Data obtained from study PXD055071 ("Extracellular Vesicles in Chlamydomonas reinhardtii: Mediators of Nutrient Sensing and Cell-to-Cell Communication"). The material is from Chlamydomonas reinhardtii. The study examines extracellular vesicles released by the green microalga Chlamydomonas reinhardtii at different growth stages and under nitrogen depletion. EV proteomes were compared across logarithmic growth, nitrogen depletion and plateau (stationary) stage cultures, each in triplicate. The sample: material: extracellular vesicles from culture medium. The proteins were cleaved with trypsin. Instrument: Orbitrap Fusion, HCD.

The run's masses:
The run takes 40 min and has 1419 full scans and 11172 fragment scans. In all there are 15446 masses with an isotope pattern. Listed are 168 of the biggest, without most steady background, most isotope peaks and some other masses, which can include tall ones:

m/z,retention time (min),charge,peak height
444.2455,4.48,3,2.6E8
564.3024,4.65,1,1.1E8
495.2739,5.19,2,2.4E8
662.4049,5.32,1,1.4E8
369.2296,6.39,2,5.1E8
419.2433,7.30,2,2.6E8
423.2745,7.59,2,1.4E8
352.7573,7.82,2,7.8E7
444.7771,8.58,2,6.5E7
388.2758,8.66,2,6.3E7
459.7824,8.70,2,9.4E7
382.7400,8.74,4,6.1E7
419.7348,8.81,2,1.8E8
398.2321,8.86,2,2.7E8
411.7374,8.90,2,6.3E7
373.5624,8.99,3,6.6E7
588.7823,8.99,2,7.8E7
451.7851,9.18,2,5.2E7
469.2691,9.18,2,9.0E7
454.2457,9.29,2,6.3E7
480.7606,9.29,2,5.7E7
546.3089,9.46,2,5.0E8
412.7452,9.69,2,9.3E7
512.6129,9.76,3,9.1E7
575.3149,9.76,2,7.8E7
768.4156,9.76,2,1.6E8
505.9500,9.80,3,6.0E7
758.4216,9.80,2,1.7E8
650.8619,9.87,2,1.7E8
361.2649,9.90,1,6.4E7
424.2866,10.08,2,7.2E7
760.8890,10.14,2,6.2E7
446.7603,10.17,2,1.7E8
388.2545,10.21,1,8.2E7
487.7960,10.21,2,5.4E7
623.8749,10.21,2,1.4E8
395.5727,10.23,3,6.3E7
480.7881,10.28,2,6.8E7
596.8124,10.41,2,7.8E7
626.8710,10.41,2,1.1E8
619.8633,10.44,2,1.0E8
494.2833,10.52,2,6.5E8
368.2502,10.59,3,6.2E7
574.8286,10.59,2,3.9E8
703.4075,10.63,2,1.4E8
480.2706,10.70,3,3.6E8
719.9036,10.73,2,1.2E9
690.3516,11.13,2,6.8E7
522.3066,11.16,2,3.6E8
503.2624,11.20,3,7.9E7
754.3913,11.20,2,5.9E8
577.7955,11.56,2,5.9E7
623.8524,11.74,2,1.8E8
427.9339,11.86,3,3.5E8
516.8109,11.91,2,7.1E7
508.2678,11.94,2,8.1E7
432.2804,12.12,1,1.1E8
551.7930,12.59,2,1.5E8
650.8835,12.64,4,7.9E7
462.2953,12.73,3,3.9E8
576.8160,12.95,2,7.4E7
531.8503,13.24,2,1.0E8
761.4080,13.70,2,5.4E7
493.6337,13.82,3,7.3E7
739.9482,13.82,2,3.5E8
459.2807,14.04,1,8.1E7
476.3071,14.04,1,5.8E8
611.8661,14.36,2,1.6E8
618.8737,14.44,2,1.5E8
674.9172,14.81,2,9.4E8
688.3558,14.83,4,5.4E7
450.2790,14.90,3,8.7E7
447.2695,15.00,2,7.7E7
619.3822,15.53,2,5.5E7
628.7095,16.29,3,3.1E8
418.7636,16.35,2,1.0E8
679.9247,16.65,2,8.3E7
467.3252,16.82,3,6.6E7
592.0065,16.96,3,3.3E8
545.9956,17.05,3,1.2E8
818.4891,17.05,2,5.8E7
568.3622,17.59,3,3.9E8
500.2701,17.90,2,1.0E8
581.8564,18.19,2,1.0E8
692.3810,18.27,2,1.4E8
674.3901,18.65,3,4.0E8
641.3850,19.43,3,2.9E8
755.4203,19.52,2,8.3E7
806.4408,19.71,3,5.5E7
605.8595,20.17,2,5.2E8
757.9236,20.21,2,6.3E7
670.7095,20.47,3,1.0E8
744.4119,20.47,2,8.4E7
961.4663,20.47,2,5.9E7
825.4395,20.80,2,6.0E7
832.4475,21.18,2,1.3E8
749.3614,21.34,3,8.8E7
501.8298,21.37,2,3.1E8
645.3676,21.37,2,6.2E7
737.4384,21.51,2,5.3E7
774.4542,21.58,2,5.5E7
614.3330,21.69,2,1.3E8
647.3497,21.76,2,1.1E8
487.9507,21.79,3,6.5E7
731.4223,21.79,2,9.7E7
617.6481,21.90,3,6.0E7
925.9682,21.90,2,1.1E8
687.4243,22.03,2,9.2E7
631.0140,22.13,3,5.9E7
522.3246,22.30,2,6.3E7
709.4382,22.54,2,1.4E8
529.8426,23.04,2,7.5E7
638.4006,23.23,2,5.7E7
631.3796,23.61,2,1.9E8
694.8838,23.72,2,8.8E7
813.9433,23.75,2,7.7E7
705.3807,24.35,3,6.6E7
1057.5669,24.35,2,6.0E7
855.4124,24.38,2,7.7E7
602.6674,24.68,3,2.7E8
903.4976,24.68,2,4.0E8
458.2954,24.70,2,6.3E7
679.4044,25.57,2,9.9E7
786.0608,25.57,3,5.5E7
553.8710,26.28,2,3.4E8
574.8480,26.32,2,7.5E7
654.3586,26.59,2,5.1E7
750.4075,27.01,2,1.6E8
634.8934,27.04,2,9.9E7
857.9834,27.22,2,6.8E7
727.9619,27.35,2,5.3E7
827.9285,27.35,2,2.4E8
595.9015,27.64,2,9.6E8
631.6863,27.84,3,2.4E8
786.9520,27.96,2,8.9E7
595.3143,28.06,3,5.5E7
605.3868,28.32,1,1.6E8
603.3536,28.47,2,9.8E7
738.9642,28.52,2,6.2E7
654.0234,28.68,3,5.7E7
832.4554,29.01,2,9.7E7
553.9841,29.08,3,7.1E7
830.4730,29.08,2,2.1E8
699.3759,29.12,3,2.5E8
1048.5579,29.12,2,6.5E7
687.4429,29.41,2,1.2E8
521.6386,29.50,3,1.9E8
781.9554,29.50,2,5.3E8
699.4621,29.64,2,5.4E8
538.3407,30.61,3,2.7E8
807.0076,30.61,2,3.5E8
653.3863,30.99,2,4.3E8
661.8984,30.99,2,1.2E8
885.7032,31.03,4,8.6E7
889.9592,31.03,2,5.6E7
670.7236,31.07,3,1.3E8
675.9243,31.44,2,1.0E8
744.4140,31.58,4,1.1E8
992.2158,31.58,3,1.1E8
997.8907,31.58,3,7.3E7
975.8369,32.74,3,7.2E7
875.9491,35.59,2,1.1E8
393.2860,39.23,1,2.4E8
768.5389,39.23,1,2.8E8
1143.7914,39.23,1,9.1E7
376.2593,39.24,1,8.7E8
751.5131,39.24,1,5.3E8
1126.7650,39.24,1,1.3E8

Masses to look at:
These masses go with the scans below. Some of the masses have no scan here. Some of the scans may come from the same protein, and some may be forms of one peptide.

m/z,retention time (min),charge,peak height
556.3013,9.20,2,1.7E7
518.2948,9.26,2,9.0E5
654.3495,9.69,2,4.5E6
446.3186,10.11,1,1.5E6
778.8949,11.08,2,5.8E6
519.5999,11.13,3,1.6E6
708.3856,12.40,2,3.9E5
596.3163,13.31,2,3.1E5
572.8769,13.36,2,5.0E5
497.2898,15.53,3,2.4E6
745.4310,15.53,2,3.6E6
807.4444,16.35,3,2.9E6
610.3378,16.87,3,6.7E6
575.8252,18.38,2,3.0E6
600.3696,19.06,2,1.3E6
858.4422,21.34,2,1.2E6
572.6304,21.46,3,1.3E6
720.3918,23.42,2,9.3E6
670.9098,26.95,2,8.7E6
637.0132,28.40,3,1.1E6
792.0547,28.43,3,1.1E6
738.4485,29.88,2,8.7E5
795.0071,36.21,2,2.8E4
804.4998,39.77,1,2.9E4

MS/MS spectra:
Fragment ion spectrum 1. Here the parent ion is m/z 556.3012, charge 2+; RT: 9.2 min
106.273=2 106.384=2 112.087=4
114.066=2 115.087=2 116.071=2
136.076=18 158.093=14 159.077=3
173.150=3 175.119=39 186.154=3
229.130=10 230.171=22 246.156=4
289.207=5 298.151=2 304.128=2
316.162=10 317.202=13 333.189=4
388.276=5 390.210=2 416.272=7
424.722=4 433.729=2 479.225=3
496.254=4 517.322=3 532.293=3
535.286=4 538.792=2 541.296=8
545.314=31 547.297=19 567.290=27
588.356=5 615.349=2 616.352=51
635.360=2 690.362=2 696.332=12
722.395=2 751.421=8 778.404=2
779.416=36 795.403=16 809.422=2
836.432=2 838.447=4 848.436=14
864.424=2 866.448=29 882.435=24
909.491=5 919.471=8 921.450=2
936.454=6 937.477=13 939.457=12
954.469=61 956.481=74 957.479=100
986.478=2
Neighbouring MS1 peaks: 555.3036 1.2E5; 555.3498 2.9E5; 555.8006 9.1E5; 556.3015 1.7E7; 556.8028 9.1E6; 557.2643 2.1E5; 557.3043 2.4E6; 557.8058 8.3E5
Ion assignments:
616.352 b4
175.119 y1
779.416 b5
545.314 b3
866.448 b6
567.290 y5
230.171 cleaved tag
547.297 precursor-H2O++
136.076 Imm-Y
795.403 y7
158.093 y1-NH3
848.436 b6-H2O
937.477 b7
317.202 b1
696.332 y6
316.162 y3-NH3
229.130 y2-NH3
751.421 a5
919.471 b7-H2O
416.272 b2
388.276 a2
289.207 a1
909.491 a7
588.356 a4
496.254 y4
838.447 a6
333.189 y3
246.156 y2
112.087 Imm-R-NH3
517.322 a3
159.077 internal SA
479.225 y4-NH3
Candidate sequences: {"(tmt)-SVEAYSAR": 0.99}
Source protein: Ion transport domain-containing protein (CHLRE_09g390578v5, A0A2K3DE40)

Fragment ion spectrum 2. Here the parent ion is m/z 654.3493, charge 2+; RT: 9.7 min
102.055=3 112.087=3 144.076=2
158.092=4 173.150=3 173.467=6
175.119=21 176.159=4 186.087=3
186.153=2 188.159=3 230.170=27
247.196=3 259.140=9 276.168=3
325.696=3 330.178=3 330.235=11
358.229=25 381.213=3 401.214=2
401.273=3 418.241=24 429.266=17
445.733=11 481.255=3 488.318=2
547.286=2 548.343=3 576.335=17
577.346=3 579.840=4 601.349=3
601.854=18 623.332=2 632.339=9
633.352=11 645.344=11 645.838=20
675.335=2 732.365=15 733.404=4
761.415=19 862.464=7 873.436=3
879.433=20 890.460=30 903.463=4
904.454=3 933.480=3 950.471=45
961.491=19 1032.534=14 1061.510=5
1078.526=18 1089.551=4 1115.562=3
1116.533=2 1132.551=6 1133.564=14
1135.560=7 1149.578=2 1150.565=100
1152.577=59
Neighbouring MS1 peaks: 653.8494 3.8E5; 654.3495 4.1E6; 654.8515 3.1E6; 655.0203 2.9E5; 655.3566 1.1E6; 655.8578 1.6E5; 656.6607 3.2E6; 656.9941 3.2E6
Ion assignments:
950.471 y9
890.460 b6
230.170 cleaved tag
358.229 b1
418.241 y4
175.119 y1
645.838 precursor-NH3++
879.433 y8
761.415 b5
961.491 b7
576.335 b3
429.266 b2
732.365 y7
1032.534 b8
330.235 a1
645.344 precursor-H2O++
633.352 b4
259.140 y2-NH3
862.464 a6
158.092 y1-NH3
330.178 y3-NH3
276.168 y2
548.343 a3
1115.562 b9-H2O
102.055 Imm-E
186.087 internal GQ
873.436 b6-NH3
112.087 Imm-R-NH3
401.273 a2
401.214 y4-NH3
547.286 y5
Candidate sequences: {"(tmt)-QAFGQEAATR": 0.99}
Source protein: Rubisco LSMT substrate-binding domain-containing protein (CHLRE_09g388500v5, A0A2K3DDP1)

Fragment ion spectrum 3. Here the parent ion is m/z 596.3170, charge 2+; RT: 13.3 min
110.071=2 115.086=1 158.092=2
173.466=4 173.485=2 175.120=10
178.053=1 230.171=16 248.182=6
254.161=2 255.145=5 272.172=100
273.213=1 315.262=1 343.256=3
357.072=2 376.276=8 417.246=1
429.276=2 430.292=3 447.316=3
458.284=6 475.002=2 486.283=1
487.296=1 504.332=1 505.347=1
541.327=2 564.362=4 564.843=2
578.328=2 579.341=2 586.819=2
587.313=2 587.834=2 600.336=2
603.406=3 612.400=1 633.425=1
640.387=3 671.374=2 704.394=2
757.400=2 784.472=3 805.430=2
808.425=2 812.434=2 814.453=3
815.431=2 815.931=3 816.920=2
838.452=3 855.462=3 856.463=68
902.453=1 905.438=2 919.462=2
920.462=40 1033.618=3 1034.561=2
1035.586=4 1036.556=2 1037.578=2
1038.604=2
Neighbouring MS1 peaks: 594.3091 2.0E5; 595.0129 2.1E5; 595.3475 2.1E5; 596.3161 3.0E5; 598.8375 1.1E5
Ion assignments:
272.172 y2
856.463 b6-CH4SO
920.462 b6
230.171 cleaved tag
175.120 y1
458.284 b2
255.145 y2-NH3
640.387 b4-CH4SO
343.256 b1
430.292 a2
254.161 y2-H2O
805.430 b5
158.092 y1-NH3
587.313 y5
704.394 b4
902.453 b6-H2O
315.262 a1
Candidate sequences: {"(tmt)-LDM(ox)VTDPR": 0.99}
Source protein: Rubisco LSMT substrate-binding domain-containing protein (CHLRE_09g388500v5, A0A2K3DDP1)

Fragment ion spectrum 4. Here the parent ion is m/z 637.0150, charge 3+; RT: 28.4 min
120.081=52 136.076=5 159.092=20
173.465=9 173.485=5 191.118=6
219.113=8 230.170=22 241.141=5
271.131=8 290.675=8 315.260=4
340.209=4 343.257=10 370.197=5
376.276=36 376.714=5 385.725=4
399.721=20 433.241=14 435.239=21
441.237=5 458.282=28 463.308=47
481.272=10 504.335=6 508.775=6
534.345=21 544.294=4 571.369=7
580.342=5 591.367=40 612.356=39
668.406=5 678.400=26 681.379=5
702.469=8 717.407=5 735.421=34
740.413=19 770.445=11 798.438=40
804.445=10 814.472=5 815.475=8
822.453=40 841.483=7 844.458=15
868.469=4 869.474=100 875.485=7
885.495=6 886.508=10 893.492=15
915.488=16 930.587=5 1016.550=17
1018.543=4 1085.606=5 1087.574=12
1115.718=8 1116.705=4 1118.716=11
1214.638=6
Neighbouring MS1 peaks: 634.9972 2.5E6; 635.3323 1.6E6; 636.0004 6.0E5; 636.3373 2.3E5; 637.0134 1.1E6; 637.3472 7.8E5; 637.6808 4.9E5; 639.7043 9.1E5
Ion assignments:
869.474 b6
120.081 Imm-F
463.308 y2
591.367 y4
798.438 b5
822.453 y7
612.356 b4
376.276 y1
735.421 y6
458.282 b2
678.400 y5
230.170 cleaved tag
534.345 y3
159.092 Imm-W
1016.550 b7
893.492 y8
1087.574 b8
770.445 a5
343.257 b1
804.445 y7-H2O
219.113 internal AF
841.483 a6
875.485 y8-H2O
191.118 internal AF-CO
717.407 y6-H2O
315.260 a1
Candidate sequences: {"(tmt)-LDPGWAFASGSGASK(tmt)": 0.99}
Source protein: Uncharacterized protein (CHLRE_14g613800v5, A0A2K3CXF9)

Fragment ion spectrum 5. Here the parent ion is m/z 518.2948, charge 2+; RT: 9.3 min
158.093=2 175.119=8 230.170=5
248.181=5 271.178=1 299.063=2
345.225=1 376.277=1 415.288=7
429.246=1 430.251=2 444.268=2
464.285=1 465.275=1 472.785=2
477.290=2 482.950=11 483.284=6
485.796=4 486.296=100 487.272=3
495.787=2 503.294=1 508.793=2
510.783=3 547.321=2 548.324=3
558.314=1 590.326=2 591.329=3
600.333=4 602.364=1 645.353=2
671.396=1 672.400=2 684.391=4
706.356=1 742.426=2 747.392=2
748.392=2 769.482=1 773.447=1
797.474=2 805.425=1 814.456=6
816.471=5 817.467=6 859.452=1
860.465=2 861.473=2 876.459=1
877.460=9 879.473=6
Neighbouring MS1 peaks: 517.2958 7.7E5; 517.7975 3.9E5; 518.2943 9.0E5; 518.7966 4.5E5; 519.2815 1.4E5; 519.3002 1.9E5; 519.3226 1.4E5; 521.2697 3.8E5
Ion assignments:
486.296 precursor-CH4SO++
175.119 y1
230.170 cleaved tag
684.391 b6-CH4SO
158.093 y1-NH3
797.474 b7-CH4SO
590.326 b4
748.392 b6
861.473 b7
429.246 y4-NH3
602.364 y6
271.178 y2-NH3
345.225 y3
503.294 y5
Candidate sequences: {"(tmt)-GM(ox)VGTGLR": 0.90}
Source protein: Uncharacterized protein (CHLRE_14g613800v5, A0A2K3CXF9)

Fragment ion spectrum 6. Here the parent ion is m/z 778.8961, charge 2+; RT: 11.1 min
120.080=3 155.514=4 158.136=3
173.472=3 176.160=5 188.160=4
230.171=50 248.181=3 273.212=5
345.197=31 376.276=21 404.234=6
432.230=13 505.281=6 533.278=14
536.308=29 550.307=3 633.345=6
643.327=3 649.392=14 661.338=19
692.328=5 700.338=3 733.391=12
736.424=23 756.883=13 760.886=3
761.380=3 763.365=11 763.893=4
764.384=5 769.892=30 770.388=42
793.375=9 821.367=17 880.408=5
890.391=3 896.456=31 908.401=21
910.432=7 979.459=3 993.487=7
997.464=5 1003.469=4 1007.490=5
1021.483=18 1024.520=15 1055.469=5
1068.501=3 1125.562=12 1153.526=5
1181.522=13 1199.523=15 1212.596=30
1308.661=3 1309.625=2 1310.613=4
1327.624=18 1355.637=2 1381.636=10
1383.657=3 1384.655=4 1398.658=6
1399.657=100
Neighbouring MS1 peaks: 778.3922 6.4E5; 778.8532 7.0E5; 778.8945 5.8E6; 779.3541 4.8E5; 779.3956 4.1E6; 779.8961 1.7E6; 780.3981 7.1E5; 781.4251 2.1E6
Ion assignments:
230.171 cleaved tag
770.388 precursor-NH3++
345.197 b1
896.456 y5
1212.596 y8
769.892 precursor-H2O++
536.308 y2
736.424 y4
376.276 y1
908.401 b6
661.338 b4
1021.483 b7
821.367 b5
1024.520 y6
533.278 b3
649.392 y3
432.230 b2
1181.522 b8
1125.562 y7
793.375 a5
993.487 a7
633.345 a4
505.281 a3
404.234 a2
880.408 a6
1007.490 y6-NH3
1153.526 a8
1003.469 b7-H2O
643.327 b4-H2O
890.391 b6-H2O
Candidate sequences: {"(tmt)-DSTQC(cam)SLC(cam)K(tmt)": 0.99}
Source protein: Saposin B-type domain-containing protein (CHLRE_02g105200v5, A8I478)

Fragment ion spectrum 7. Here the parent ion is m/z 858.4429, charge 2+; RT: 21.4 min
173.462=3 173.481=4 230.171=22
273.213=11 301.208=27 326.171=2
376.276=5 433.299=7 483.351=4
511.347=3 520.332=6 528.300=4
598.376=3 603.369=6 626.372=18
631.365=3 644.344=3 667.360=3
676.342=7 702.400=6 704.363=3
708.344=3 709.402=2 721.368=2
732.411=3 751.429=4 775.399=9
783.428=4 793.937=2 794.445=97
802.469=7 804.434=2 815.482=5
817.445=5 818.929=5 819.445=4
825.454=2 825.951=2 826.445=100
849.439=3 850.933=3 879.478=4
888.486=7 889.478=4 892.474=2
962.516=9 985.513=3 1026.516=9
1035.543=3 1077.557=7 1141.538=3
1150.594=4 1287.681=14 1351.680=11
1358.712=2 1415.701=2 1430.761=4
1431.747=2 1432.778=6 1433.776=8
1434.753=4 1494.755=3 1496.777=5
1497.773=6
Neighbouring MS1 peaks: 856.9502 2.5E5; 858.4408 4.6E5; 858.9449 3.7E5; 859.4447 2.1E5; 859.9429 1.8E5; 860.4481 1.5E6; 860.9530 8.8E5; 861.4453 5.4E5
Ion assignments:
826.445 precursor-CH4SO++
301.208 b1
230.171 cleaved tag
626.372 b4
273.213 a1
1351.680 y10-CH4SO
1026.516 y7-CH4SO
433.299 y2
676.342 y10-CH4SO++
603.369 y4-CH4SO
520.332 y3
376.276 y1
483.351 a3
879.478 y6-CH4SO
667.360 y4
511.347 b3
598.376 a4
1141.538 y8-CH4SO
732.411 y5-CH4SO
708.344 y10++
849.439 precursor-H2O++
Candidate sequences: {"(tmt)-APIDM(ox)FEM(ox)SGK(tmt)": 0.99}
Source protein: Ion transport domain-containing protein (CHLRE_09g390578v5, A0A2K3DE40)

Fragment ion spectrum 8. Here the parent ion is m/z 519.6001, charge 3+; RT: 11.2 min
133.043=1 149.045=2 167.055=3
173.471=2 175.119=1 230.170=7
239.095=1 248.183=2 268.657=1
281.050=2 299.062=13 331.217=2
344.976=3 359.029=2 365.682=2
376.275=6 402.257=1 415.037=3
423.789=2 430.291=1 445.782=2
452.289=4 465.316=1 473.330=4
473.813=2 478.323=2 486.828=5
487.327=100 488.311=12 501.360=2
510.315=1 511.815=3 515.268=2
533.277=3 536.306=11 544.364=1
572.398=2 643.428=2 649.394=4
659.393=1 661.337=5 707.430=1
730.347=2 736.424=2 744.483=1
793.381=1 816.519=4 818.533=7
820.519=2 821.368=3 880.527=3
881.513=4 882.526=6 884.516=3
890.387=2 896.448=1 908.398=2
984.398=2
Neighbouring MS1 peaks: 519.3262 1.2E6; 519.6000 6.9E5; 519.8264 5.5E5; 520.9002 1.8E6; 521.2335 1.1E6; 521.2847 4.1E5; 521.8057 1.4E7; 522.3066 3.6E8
Same neutral mass as scan 6, in a different charge state and at about the same time. The peaks in common include scan 6's b4, b5, b6, y1, y2, y3, y4 and y5.
Ion assignments:
536.306 y2
230.170 cleaved tag
376.275 y1
661.337 b4
649.394 y3
533.277 b3
821.368 b5
736.424 y4
515.268 b3-H2O
890.387 b6-H2O
908.398 b6
133.043 Imm-C(cam)
896.448 y5
268.657 y2++
Candidate sequences: {"(tmt)-DSTQC(cam)SLC(cam)K(tmt)": 0.99}
Source protein: Saposin B-type domain-containing protein (CHLRE_02g105200v5, A8I478)

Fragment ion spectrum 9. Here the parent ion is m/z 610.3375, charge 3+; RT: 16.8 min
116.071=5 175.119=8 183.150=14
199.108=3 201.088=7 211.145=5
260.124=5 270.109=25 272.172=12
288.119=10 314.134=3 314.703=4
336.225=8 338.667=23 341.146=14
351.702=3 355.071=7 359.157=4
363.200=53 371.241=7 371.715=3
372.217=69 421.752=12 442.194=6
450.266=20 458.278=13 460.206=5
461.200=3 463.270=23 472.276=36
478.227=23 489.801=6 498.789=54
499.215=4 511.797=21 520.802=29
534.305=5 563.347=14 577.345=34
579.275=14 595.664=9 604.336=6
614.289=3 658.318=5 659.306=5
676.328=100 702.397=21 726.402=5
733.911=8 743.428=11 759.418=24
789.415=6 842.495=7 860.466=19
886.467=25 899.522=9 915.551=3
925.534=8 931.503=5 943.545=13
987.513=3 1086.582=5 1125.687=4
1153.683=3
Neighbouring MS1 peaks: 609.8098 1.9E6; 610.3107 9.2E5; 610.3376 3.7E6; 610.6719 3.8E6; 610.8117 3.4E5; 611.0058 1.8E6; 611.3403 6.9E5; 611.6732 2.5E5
Ion assignments: no ion series assigned
Candidate sequences: not identified

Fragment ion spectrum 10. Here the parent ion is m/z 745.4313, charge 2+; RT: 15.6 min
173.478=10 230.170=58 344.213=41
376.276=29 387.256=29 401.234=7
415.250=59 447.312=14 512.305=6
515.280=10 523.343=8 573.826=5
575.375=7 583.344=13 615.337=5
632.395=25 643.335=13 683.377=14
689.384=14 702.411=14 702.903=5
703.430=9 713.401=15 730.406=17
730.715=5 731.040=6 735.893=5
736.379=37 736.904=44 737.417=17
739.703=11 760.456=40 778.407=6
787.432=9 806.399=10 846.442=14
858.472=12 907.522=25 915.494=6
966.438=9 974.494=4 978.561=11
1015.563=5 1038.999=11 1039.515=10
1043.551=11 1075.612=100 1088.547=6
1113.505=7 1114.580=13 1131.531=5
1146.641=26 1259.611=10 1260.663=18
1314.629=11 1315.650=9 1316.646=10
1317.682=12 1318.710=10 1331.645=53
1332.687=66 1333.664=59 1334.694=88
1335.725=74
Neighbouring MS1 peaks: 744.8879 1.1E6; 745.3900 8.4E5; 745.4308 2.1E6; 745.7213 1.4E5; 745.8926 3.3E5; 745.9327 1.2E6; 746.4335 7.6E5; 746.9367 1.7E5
Ion assignments:
1075.612 y10
415.250 b2
230.170 cleaved tag
736.904 precursor-NH3++
344.213 b1
760.456 y7
387.256 a2
376.276 y1
1146.641 y11
907.522 y8
632.395 y5
730.406 b5
447.312 y2
702.411 a5
1114.580 b11
583.344 b4
858.472 b7
978.561 y9
1043.551 b10
787.432 b6
703.430 y6
575.375 y4
915.494 b8
512.305 b3
573.826 y11++
Candidate sequences: {"(tmt)-NAPAFGAGGAAK(tmt)": 0.99}
Source protein: Ion transport domain-containing protein (CHLRE_09g390578v5, A0A2K3DE40)
Probably co-isolated: (tmt)-GNNQYC(cam)FK(tmt) [z=2] - b2 401.234, b3 515.280, y2 523.343, b4 643.335, y3 683.377, b5 806.399, y4 846.442, b6 966.438, y5 974.494, y6 1088.547, b7 1113.505

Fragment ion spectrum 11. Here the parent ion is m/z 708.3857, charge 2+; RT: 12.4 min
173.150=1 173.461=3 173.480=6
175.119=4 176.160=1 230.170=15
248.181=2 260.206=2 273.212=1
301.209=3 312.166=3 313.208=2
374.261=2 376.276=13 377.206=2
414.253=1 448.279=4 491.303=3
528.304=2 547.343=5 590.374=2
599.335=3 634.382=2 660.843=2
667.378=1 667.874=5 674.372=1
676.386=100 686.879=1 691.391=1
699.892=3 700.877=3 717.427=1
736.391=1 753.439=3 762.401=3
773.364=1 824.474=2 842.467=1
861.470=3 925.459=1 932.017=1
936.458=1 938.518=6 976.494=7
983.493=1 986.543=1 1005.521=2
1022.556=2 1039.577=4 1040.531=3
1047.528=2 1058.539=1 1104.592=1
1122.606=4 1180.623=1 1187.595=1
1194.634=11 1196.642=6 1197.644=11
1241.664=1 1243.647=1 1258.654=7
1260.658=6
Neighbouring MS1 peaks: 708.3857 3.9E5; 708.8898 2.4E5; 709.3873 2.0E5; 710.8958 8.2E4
Ion assignments:
676.386 precursor-CH4SO++
230.170 cleaved tag
376.276 y1
976.494 b7-CH4SO
938.518 y6
1039.577 y7
762.401 b5-CH4SO
491.303 y2
753.439 y4
861.470 b6-CH4SO
599.335 b4-CH4SO
824.474 y5
590.374 y3
377.206 b1
925.459 b6
414.253 b2-CH4SO
Candidate sequences: {"(tmt)-M(ox)TNAYVDK(tmt)": 0.90}
Source protein: Uncharacterized protein (CHLRE_10g450450v5, A0A2K3DB52)

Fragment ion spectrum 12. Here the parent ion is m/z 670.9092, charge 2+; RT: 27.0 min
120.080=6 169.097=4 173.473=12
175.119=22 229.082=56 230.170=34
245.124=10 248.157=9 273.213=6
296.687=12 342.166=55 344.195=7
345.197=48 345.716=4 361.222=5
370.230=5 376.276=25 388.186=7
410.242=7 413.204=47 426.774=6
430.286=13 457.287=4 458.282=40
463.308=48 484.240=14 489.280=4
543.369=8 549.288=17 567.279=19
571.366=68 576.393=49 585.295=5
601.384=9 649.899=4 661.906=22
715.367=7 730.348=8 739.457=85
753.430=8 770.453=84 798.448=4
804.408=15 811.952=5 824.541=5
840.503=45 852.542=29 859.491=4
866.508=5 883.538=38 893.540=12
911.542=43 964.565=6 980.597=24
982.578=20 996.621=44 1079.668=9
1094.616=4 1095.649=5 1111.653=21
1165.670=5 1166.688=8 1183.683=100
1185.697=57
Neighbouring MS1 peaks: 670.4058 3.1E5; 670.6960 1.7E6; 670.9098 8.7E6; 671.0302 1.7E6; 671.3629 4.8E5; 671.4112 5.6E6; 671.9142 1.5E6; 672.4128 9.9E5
Ion assignments:
739.457 b5
770.453 y7
571.366 b3
345.197 b1
996.621 y9
458.282 b2
883.538 y8
230.170 cleaved tag
852.542 b6
980.597 b7
661.906 precursor-H2O++
175.119 y1
430.286 a2
245.124 y2-NH3
1079.668 b8
543.369 a3
753.430 y7-NH3
344.195 y3-NH3
410.242 internal PALQ
361.222 y3
824.541 a6
866.508 y8-NH3
169.097 internal PA
489.280 y4
Candidate sequences: {"(tmt)-DILPALQVSR": 0.99}
Source protein: Rubisco LSMT substrate-binding domain-containing protein (CHLRE_09g388500v5, A0A2K3DDP1)

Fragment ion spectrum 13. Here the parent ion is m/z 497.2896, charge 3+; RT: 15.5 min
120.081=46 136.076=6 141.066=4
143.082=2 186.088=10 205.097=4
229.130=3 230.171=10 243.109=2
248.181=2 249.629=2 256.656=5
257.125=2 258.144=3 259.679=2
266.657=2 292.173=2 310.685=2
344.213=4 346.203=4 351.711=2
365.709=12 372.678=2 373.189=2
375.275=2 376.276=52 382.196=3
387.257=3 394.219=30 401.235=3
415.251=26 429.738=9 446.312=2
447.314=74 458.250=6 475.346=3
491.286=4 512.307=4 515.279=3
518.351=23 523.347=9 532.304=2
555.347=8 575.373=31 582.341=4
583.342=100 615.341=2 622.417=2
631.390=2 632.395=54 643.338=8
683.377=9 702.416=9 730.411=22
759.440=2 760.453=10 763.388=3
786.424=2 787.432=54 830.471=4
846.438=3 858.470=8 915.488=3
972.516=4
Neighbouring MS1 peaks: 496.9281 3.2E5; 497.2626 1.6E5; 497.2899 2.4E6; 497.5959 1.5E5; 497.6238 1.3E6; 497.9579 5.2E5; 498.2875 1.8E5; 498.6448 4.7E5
Same neutral mass as scan 10, in a different charge state and at about the same time. Recurring here: scan 10's b6, b7, b8, y1, y2, y4, y5 and y7.
Ion assignments:
583.342 b4
447.314 y2
632.395 y5
787.432 b6
376.276 y1
120.081 Imm-F
575.373 y4
415.251 b2
518.351 y3
730.411 b5
186.088 internal GAG
230.171 cleaved tag
760.453 y7
702.416 a5
858.470 b7
555.347 a4
344.213 b1
205.097 internal FG
491.286 precursor-H2O+++
972.516 b9
830.471 a7
512.307 b3
387.257 a2
915.488 b8
257.125 internal AGGA
243.109 internal GAGG
759.440 a6
143.082 internal AA
373.189 internal PAFG
259.679 y3++
Candidate sequences: {"(tmt)-NAPAFGAGGAAK(tmt)": 0.99}
Source protein: Ion transport domain-containing protein (CHLRE_09g390578v5, A0A2K3DE40)

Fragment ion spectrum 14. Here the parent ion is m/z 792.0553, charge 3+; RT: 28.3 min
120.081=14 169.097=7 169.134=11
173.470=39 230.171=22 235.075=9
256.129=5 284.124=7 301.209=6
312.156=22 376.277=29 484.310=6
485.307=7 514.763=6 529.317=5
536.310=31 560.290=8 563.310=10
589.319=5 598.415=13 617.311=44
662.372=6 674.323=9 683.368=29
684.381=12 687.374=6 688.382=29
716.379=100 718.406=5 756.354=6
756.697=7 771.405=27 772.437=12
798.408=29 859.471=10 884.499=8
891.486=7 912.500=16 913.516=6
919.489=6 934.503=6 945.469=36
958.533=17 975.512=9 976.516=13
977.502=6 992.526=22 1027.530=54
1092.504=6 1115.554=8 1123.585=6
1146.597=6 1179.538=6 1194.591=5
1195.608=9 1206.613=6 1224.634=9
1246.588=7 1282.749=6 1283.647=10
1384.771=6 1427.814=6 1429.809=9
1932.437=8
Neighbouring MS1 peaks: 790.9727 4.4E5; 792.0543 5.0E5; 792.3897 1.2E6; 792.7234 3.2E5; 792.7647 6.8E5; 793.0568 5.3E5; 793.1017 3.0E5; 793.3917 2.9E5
Ion assignments:
716.379 b5
1027.530 b8
617.311 b4
945.469 y5
536.310 y2
376.277 y1
798.408 y4
688.382 a5
683.368 y3
230.171 cleaved tag
312.156 internal PVD
912.500 b7
120.081 Imm-F
1195.608 b10
235.075 internal SM(ox)
674.323 y9++
560.290 b3
284.124 internal DPA
169.097 internal PA
1179.538 y7
1092.504 y6
256.129 internal PAS
589.319 a4
Candidate sequences: {"(tmt)-DSQGVPVDPASM(ox)FDFC(cam)K(tmt)": 0.99}
Source protein: Ion transport domain-containing protein (CHLRE_09g390578v5, A0A2K3DE40)
Probably co-isolated: (tmt)-AFDVASATPQSIVSATAVGPTR [z=3] - b4 662.372, y8 772.437, y9 859.471, y10 958.533, b8 992.526

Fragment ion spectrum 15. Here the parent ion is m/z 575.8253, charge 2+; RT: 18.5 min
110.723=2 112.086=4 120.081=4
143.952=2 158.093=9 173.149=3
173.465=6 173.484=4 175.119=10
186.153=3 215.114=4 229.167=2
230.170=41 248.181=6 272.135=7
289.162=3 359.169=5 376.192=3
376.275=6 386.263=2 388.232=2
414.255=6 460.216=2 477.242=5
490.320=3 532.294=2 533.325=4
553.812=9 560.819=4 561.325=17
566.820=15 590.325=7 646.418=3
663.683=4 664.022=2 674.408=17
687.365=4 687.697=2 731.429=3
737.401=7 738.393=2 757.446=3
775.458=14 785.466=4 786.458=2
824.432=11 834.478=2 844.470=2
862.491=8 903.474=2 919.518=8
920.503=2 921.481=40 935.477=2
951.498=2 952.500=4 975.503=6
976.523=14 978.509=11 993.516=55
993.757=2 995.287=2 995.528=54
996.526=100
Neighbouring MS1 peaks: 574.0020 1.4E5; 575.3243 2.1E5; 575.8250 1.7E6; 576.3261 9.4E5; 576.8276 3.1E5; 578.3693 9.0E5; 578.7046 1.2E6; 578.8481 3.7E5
Ion assignments:
230.170 cleaved tag
674.408 b4
561.325 b3
566.820 precursor-H2O++
775.458 b5
976.523 b8
824.432 y8
175.119 y1
158.093 y1-NH3
919.518 b7
862.491 b6
737.401 y7
272.135 y3-NH3
590.325 y6
414.255 b2
359.169 y4-NH3
477.242 y5
120.081 Imm-F
215.114 y2-NH3
112.086 Imm-R-NH3
533.325 a3
646.418 a4
289.162 y3
757.446 b5-H2O
376.192 y4
460.216 y5-NH3
386.263 a2
844.470 b6-H2O
Candidate sequences: {"(tmt)-PSFLTSGGR": 0.99}
Source protein: Ion transport domain-containing protein (CHLRE_09g390578v5, A0A2K3DE40)

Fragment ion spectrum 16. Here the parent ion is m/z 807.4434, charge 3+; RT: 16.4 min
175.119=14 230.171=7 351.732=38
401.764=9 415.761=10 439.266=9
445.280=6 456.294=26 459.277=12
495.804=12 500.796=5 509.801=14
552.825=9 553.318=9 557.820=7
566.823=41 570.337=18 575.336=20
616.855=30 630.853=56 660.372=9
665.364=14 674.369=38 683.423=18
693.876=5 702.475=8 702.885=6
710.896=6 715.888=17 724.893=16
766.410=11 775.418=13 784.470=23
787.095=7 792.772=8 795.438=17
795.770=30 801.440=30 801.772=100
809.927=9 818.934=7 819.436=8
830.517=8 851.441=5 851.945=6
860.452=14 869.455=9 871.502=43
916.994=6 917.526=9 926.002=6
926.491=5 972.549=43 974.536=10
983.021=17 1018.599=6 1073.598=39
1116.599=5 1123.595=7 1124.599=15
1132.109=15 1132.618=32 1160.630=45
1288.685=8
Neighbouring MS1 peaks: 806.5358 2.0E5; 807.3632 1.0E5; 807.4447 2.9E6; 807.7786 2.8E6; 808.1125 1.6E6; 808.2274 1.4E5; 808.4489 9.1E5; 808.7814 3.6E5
Ion assignments:
801.772 precursor-NH3+++
630.853 b8++
1160.630 y11
972.549 y9
871.502 y8
566.823 b7++
1073.598 y10
674.369 b9++
351.732 b2++
801.440 precursor-H2O+++
456.294 y4
784.470 y7
683.423 y6
570.337 y5
715.888 b10-H2O++
983.021 b15++
724.893 b10++
860.452 b13-H2O++
509.801 b6++
175.119 y1
665.364 b9-H2O++
775.418 b11++
459.277 b5++
766.410 b11-H2O++
415.761 b4++
809.927 b12-H2O++
439.266 y4-NH3
869.455 b13++
819.436 b12++ iso1
830.517 b4
1288.685 y12
557.820 b7-H2O++
230.171 cleaved tag
818.934 b12++
926.002 b14++
916.994 b14-H2O++
1018.599 b6
500.796 b6-H2O++
Candidate sequences: {"(tmt)-K(tmt)DGASTNQSTTSTLNPLAR": 0.99}
Source protein: Ion transport domain-containing protein (CHLRE_09g390578v5, A0A2K3DE40)

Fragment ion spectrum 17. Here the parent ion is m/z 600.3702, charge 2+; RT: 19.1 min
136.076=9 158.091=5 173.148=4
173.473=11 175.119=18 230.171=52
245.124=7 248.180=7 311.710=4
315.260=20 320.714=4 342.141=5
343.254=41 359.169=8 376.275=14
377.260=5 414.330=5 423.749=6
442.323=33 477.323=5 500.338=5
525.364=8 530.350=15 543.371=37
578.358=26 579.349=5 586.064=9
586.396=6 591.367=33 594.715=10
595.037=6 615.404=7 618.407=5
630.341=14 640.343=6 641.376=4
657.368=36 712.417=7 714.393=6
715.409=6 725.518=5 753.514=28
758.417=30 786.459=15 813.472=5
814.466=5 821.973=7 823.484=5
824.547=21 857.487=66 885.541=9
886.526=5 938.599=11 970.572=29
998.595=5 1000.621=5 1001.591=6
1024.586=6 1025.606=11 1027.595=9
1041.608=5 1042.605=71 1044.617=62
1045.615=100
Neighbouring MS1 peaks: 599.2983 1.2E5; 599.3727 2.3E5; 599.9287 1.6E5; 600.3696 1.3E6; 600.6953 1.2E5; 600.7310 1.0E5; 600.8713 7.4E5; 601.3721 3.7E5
Ion assignments:
857.487 y8
230.171 cleaved tag
343.254 b1
543.371 b3
657.368 y6
442.323 b2
591.367 precursor-H2O++
758.417 y7
753.514 b5
824.547 b6
315.260 a1
175.119 y1
938.599 b7
359.169 y3-NH3
525.364 b3-H2O
245.124 y2-NH3
640.343 y6-NH3
158.091 y1-NH3
414.330 a2
725.518 a5
Candidate sequences: {"(tmt)-LVTPLANSR": 0.99}
Source protein: Bifunctional lysine-specific demethylase and histidyl-hydroxylase (CHLRE_07g356600v5, A0A2K3DLP9)

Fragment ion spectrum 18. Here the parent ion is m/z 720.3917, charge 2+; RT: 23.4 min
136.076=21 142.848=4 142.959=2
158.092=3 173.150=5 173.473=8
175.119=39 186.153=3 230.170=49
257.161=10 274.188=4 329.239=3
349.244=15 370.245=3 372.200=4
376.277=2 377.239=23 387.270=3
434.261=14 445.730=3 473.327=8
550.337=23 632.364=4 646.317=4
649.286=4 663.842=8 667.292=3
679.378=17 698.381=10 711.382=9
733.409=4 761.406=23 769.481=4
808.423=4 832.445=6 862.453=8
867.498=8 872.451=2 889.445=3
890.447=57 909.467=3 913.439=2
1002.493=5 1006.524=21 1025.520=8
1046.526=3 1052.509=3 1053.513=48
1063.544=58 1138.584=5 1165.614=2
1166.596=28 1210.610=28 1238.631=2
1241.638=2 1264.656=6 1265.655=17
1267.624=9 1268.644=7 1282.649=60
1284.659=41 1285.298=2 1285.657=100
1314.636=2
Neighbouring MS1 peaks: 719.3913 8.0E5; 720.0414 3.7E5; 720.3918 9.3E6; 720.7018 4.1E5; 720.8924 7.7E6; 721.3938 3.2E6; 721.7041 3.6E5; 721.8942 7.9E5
Ion assignments:
1063.544 y9
890.447 b6
230.170 cleaved tag
1053.513 b7
175.119 y1
1166.596 b8
377.239 b1
550.337 y4
761.406 b5
136.076 Imm-Y
1006.524 y8
679.378 y5
1265.655 b9
349.244 a1
434.261 b2
257.161 y2-NH3
711.382 precursor-H2O++
1025.520 a7
862.453 a6
632.364 b4
808.423 y6
733.409 a5
274.188 y2
158.092 y1-NH3
1046.526 y9-NH3
370.245 y3-NH3
909.467 y7
387.270 y3
Candidate sequences: {"(tmt)-FGPTEEYIVR": 0.99}
Source protein: Acetohydroxy-acid reductoisomerase (CHLRE_10g434750v5, A8IAT4)

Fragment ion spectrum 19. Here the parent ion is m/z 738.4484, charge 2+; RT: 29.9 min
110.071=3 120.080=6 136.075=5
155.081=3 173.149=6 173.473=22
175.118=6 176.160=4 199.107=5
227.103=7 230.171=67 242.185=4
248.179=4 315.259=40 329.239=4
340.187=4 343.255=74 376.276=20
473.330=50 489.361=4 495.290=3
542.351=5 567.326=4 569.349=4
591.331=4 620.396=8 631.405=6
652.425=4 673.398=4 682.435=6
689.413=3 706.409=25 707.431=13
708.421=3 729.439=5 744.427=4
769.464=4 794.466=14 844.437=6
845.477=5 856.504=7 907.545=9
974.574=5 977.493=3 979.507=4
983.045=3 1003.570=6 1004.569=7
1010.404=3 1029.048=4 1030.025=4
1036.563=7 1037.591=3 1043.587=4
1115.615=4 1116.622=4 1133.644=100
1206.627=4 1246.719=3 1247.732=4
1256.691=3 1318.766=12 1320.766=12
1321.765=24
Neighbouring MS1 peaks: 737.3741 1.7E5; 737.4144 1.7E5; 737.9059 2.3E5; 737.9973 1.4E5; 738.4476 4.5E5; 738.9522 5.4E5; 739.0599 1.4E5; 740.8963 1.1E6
Ion assignments:
1133.644 y8
343.255 b1
230.171 cleaved tag
473.330 y2
315.259 a1
376.276 y1
794.466 y5
707.431 y4
907.545 y6
620.396 y3
856.504 b6
227.103 internal PE
1004.569 b7 iso1
120.080 Imm-F
1003.570 b7
682.435 b4
729.439 precursor-H2O++
199.107 internal PE-CO
569.349 b3
1116.622 y8-NH3
567.326 y8++
769.464 b5
340.187 internal PEL
689.413 y4-H2O
Candidate sequences: {"(tmt)-IPELSSFPK(tmt)": 0.99}
Source protein: Ion transport domain-containing protein (CHLRE_09g390578v5, A0A2K3DE40)

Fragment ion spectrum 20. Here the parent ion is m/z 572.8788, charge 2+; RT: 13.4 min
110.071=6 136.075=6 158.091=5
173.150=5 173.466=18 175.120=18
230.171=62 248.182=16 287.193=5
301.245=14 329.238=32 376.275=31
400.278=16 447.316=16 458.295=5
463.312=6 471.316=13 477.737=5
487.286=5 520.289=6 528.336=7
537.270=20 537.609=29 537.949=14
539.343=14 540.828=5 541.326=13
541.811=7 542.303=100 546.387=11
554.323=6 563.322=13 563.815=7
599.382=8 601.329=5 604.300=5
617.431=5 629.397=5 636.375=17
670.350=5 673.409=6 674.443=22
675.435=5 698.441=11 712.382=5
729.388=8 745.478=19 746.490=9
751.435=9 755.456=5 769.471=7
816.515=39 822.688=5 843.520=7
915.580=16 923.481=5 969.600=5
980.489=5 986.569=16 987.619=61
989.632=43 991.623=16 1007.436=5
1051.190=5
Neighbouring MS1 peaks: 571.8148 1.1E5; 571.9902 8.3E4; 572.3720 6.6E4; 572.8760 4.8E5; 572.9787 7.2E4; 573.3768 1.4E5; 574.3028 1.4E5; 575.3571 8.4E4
Ion assignments:
230.171 cleaved tag
816.515 y7
329.238 b1
376.275 y1
674.443 y5
745.478 y6
447.316 y2
400.278 b2
301.245 a1
471.316 b3
698.441 b6
546.387 y3
599.382 b5
528.336 b4
769.471 b7
Candidate sequences: {"(tmt)-VAAGAVAK(tmt)": 0.99}
Source protein: Chorismate synthase (CHLRE_03g145747v5, A0A2K3DVB7)

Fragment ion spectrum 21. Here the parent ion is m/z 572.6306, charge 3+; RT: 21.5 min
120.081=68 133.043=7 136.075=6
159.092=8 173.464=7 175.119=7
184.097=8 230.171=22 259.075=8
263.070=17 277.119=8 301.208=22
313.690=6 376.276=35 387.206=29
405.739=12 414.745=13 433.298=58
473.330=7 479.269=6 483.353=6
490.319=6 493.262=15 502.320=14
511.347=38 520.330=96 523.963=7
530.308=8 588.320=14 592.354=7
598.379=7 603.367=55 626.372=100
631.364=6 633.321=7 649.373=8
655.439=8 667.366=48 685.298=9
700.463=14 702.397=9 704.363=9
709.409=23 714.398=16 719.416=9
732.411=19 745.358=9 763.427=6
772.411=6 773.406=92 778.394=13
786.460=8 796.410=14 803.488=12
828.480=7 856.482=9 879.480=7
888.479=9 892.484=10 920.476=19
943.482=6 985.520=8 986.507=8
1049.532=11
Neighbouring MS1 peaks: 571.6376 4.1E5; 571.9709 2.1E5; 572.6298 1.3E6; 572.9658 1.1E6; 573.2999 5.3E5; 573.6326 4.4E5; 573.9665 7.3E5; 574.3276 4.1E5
The same neutral mass as scan 7, in a different charge state and at about the same time. Shared peaks include that scan's b1, b3, b4, y1, y2, y3 and y4.
Ion assignments:
626.372 b4
520.330 y3
773.406 b5
120.081 Imm-F
433.298 y2
603.367 y4-CH4SO
667.366 y4
511.347 b3
376.276 y1
709.409 b5-CH4SO
301.208 b1
230.171 cleaved tag
920.476 b6
732.411 y5-CH4SO
263.070 internal DM(ox)
502.320 y3-H2O
796.410 y5
778.394 y5-H2O
892.484 a6
856.482 b6-CH4SO
277.119 internal FE
985.520 b7-CH4SO
879.480 y6-CH4SO
598.379 a4
943.482 y6
483.353 a3
Candidate sequences: {"(tmt)-APIDM(ox)FEM(ox)SGK(tmt)": 0.99}
Source protein: Ion transport domain-containing protein (CHLRE_09g390578v5, A0A2K3DE40)

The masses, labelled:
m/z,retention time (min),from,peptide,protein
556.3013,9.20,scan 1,(tmt)-SVEAYSAR,Ion transport domain-containing protein (A0A2K3DE40)
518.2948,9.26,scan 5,(tmt)-GM(ox)VGTGLR,Uncharacterized protein (A0A2K3CXF9)
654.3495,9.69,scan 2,(tmt)-QAFGQEAATR,Rubisco LSMT substrate-binding domain-containing protein (A0A2K3DDP1)
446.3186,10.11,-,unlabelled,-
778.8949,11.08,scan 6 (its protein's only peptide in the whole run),(tmt)-DSTQC(cam)SLC(cam)K(tmt),Saposin B-type domain-containing protein (A8I478) (rests on one peptide)
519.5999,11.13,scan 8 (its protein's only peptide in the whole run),(tmt)-DSTQC(cam)SLC(cam)K(tmt),Saposin B-type domain-containing protein (A8I478) (rests on one peptide)
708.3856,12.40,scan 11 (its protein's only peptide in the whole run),(tmt)-M(ox)TNAYVDK(tmt),Uncharacterized protein (A0A2K3DB52) (rests on one peptide)
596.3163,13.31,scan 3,(tmt)-LDM(ox)VTDPR,Rubisco LSMT substrate-binding domain-containing protein (A0A2K3DDP1)
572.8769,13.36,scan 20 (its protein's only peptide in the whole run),(tmt)-VAAGAVAK(tmt),Chorismate synthase (A0A2K3DVB7) (rests on one peptide)
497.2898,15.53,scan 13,(tmt)-NAPAFGAGGAAK(tmt),Ion transport domain-containing protein (A0A2K3DE40)
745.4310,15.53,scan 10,(tmt)-NAPAFGAGGAAK(tmt),Ion transport domain-containing protein (A0A2K3DE40)
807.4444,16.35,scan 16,(tmt)-K(tmt)DGASTNQSTTSTLNPLAR,Ion transport domain-containing protein (A0A2K3DE40)
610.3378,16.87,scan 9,unlabelled,-
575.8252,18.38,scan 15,(tmt)-PSFLTSGGR,Ion transport domain-containing protein (A0A2K3DE40)
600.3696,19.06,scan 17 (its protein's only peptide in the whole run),(tmt)-LVTPLANSR,Bifunctional lysine-specific demethylase and histidyl-hydroxylase (A0A2K3DLP9) (rests on one peptide)
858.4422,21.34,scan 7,(tmt)-APIDM(ox)FEM(ox)SGK(tmt),Ion transport domain-containing protein (A0A2K3DE40)
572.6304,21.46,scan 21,(tmt)-APIDM(ox)FEM(ox)SGK(tmt),Ion transport domain-containing protein (A0A2K3DE40)
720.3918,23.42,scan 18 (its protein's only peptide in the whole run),(tmt)-FGPTEEYIVR,Acetohydroxy-acid reductoisomerase (A8IAT4) (rests on one peptide)
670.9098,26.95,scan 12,(tmt)-DILPALQVSR,Rubisco LSMT substrate-binding domain-containing protein (A0A2K3DDP1)
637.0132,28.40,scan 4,(tmt)-LDPGWAFASGSGASK(tmt),Uncharacterized protein (A0A2K3CXF9)
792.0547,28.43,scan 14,(tmt)-DSQGVPVDPASM(ox)FDFC(cam)K(tmt),Ion transport domain-containing protein (A0A2K3DE40)
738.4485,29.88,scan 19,(tmt)-IPELSSFPK(tmt),Ion transport domain-containing protein (A0A2K3DE40)
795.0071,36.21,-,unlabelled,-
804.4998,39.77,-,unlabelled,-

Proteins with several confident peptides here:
- Scans 1, 7, 10, 13, 14, 15, 16, 19 and 21: 7 peptides of Ion transport domain-containing protein (CHLRE_09g390578v5, A0A2K3DE40). These scans cover residues 57-73, 276-283, 294-302, 751-759, 952-963, 984-994 and 1099-1117 of its 1404 residues.
- Scans 2, 3 and 12: 3 peptides of Rubisco LSMT substrate-binding domain-containing protein (CHLRE_09g388500v5, A0A2K3DDP1). These scans cover residues 516-533 and 556-565 of its 834 residues.
- Scans 4 and 5: 2 peptides of Uncharacterized protein (CHLRE_14g613800v5, A0A2K3CXF9). These scans cover residues 161-183 of its 450 residues.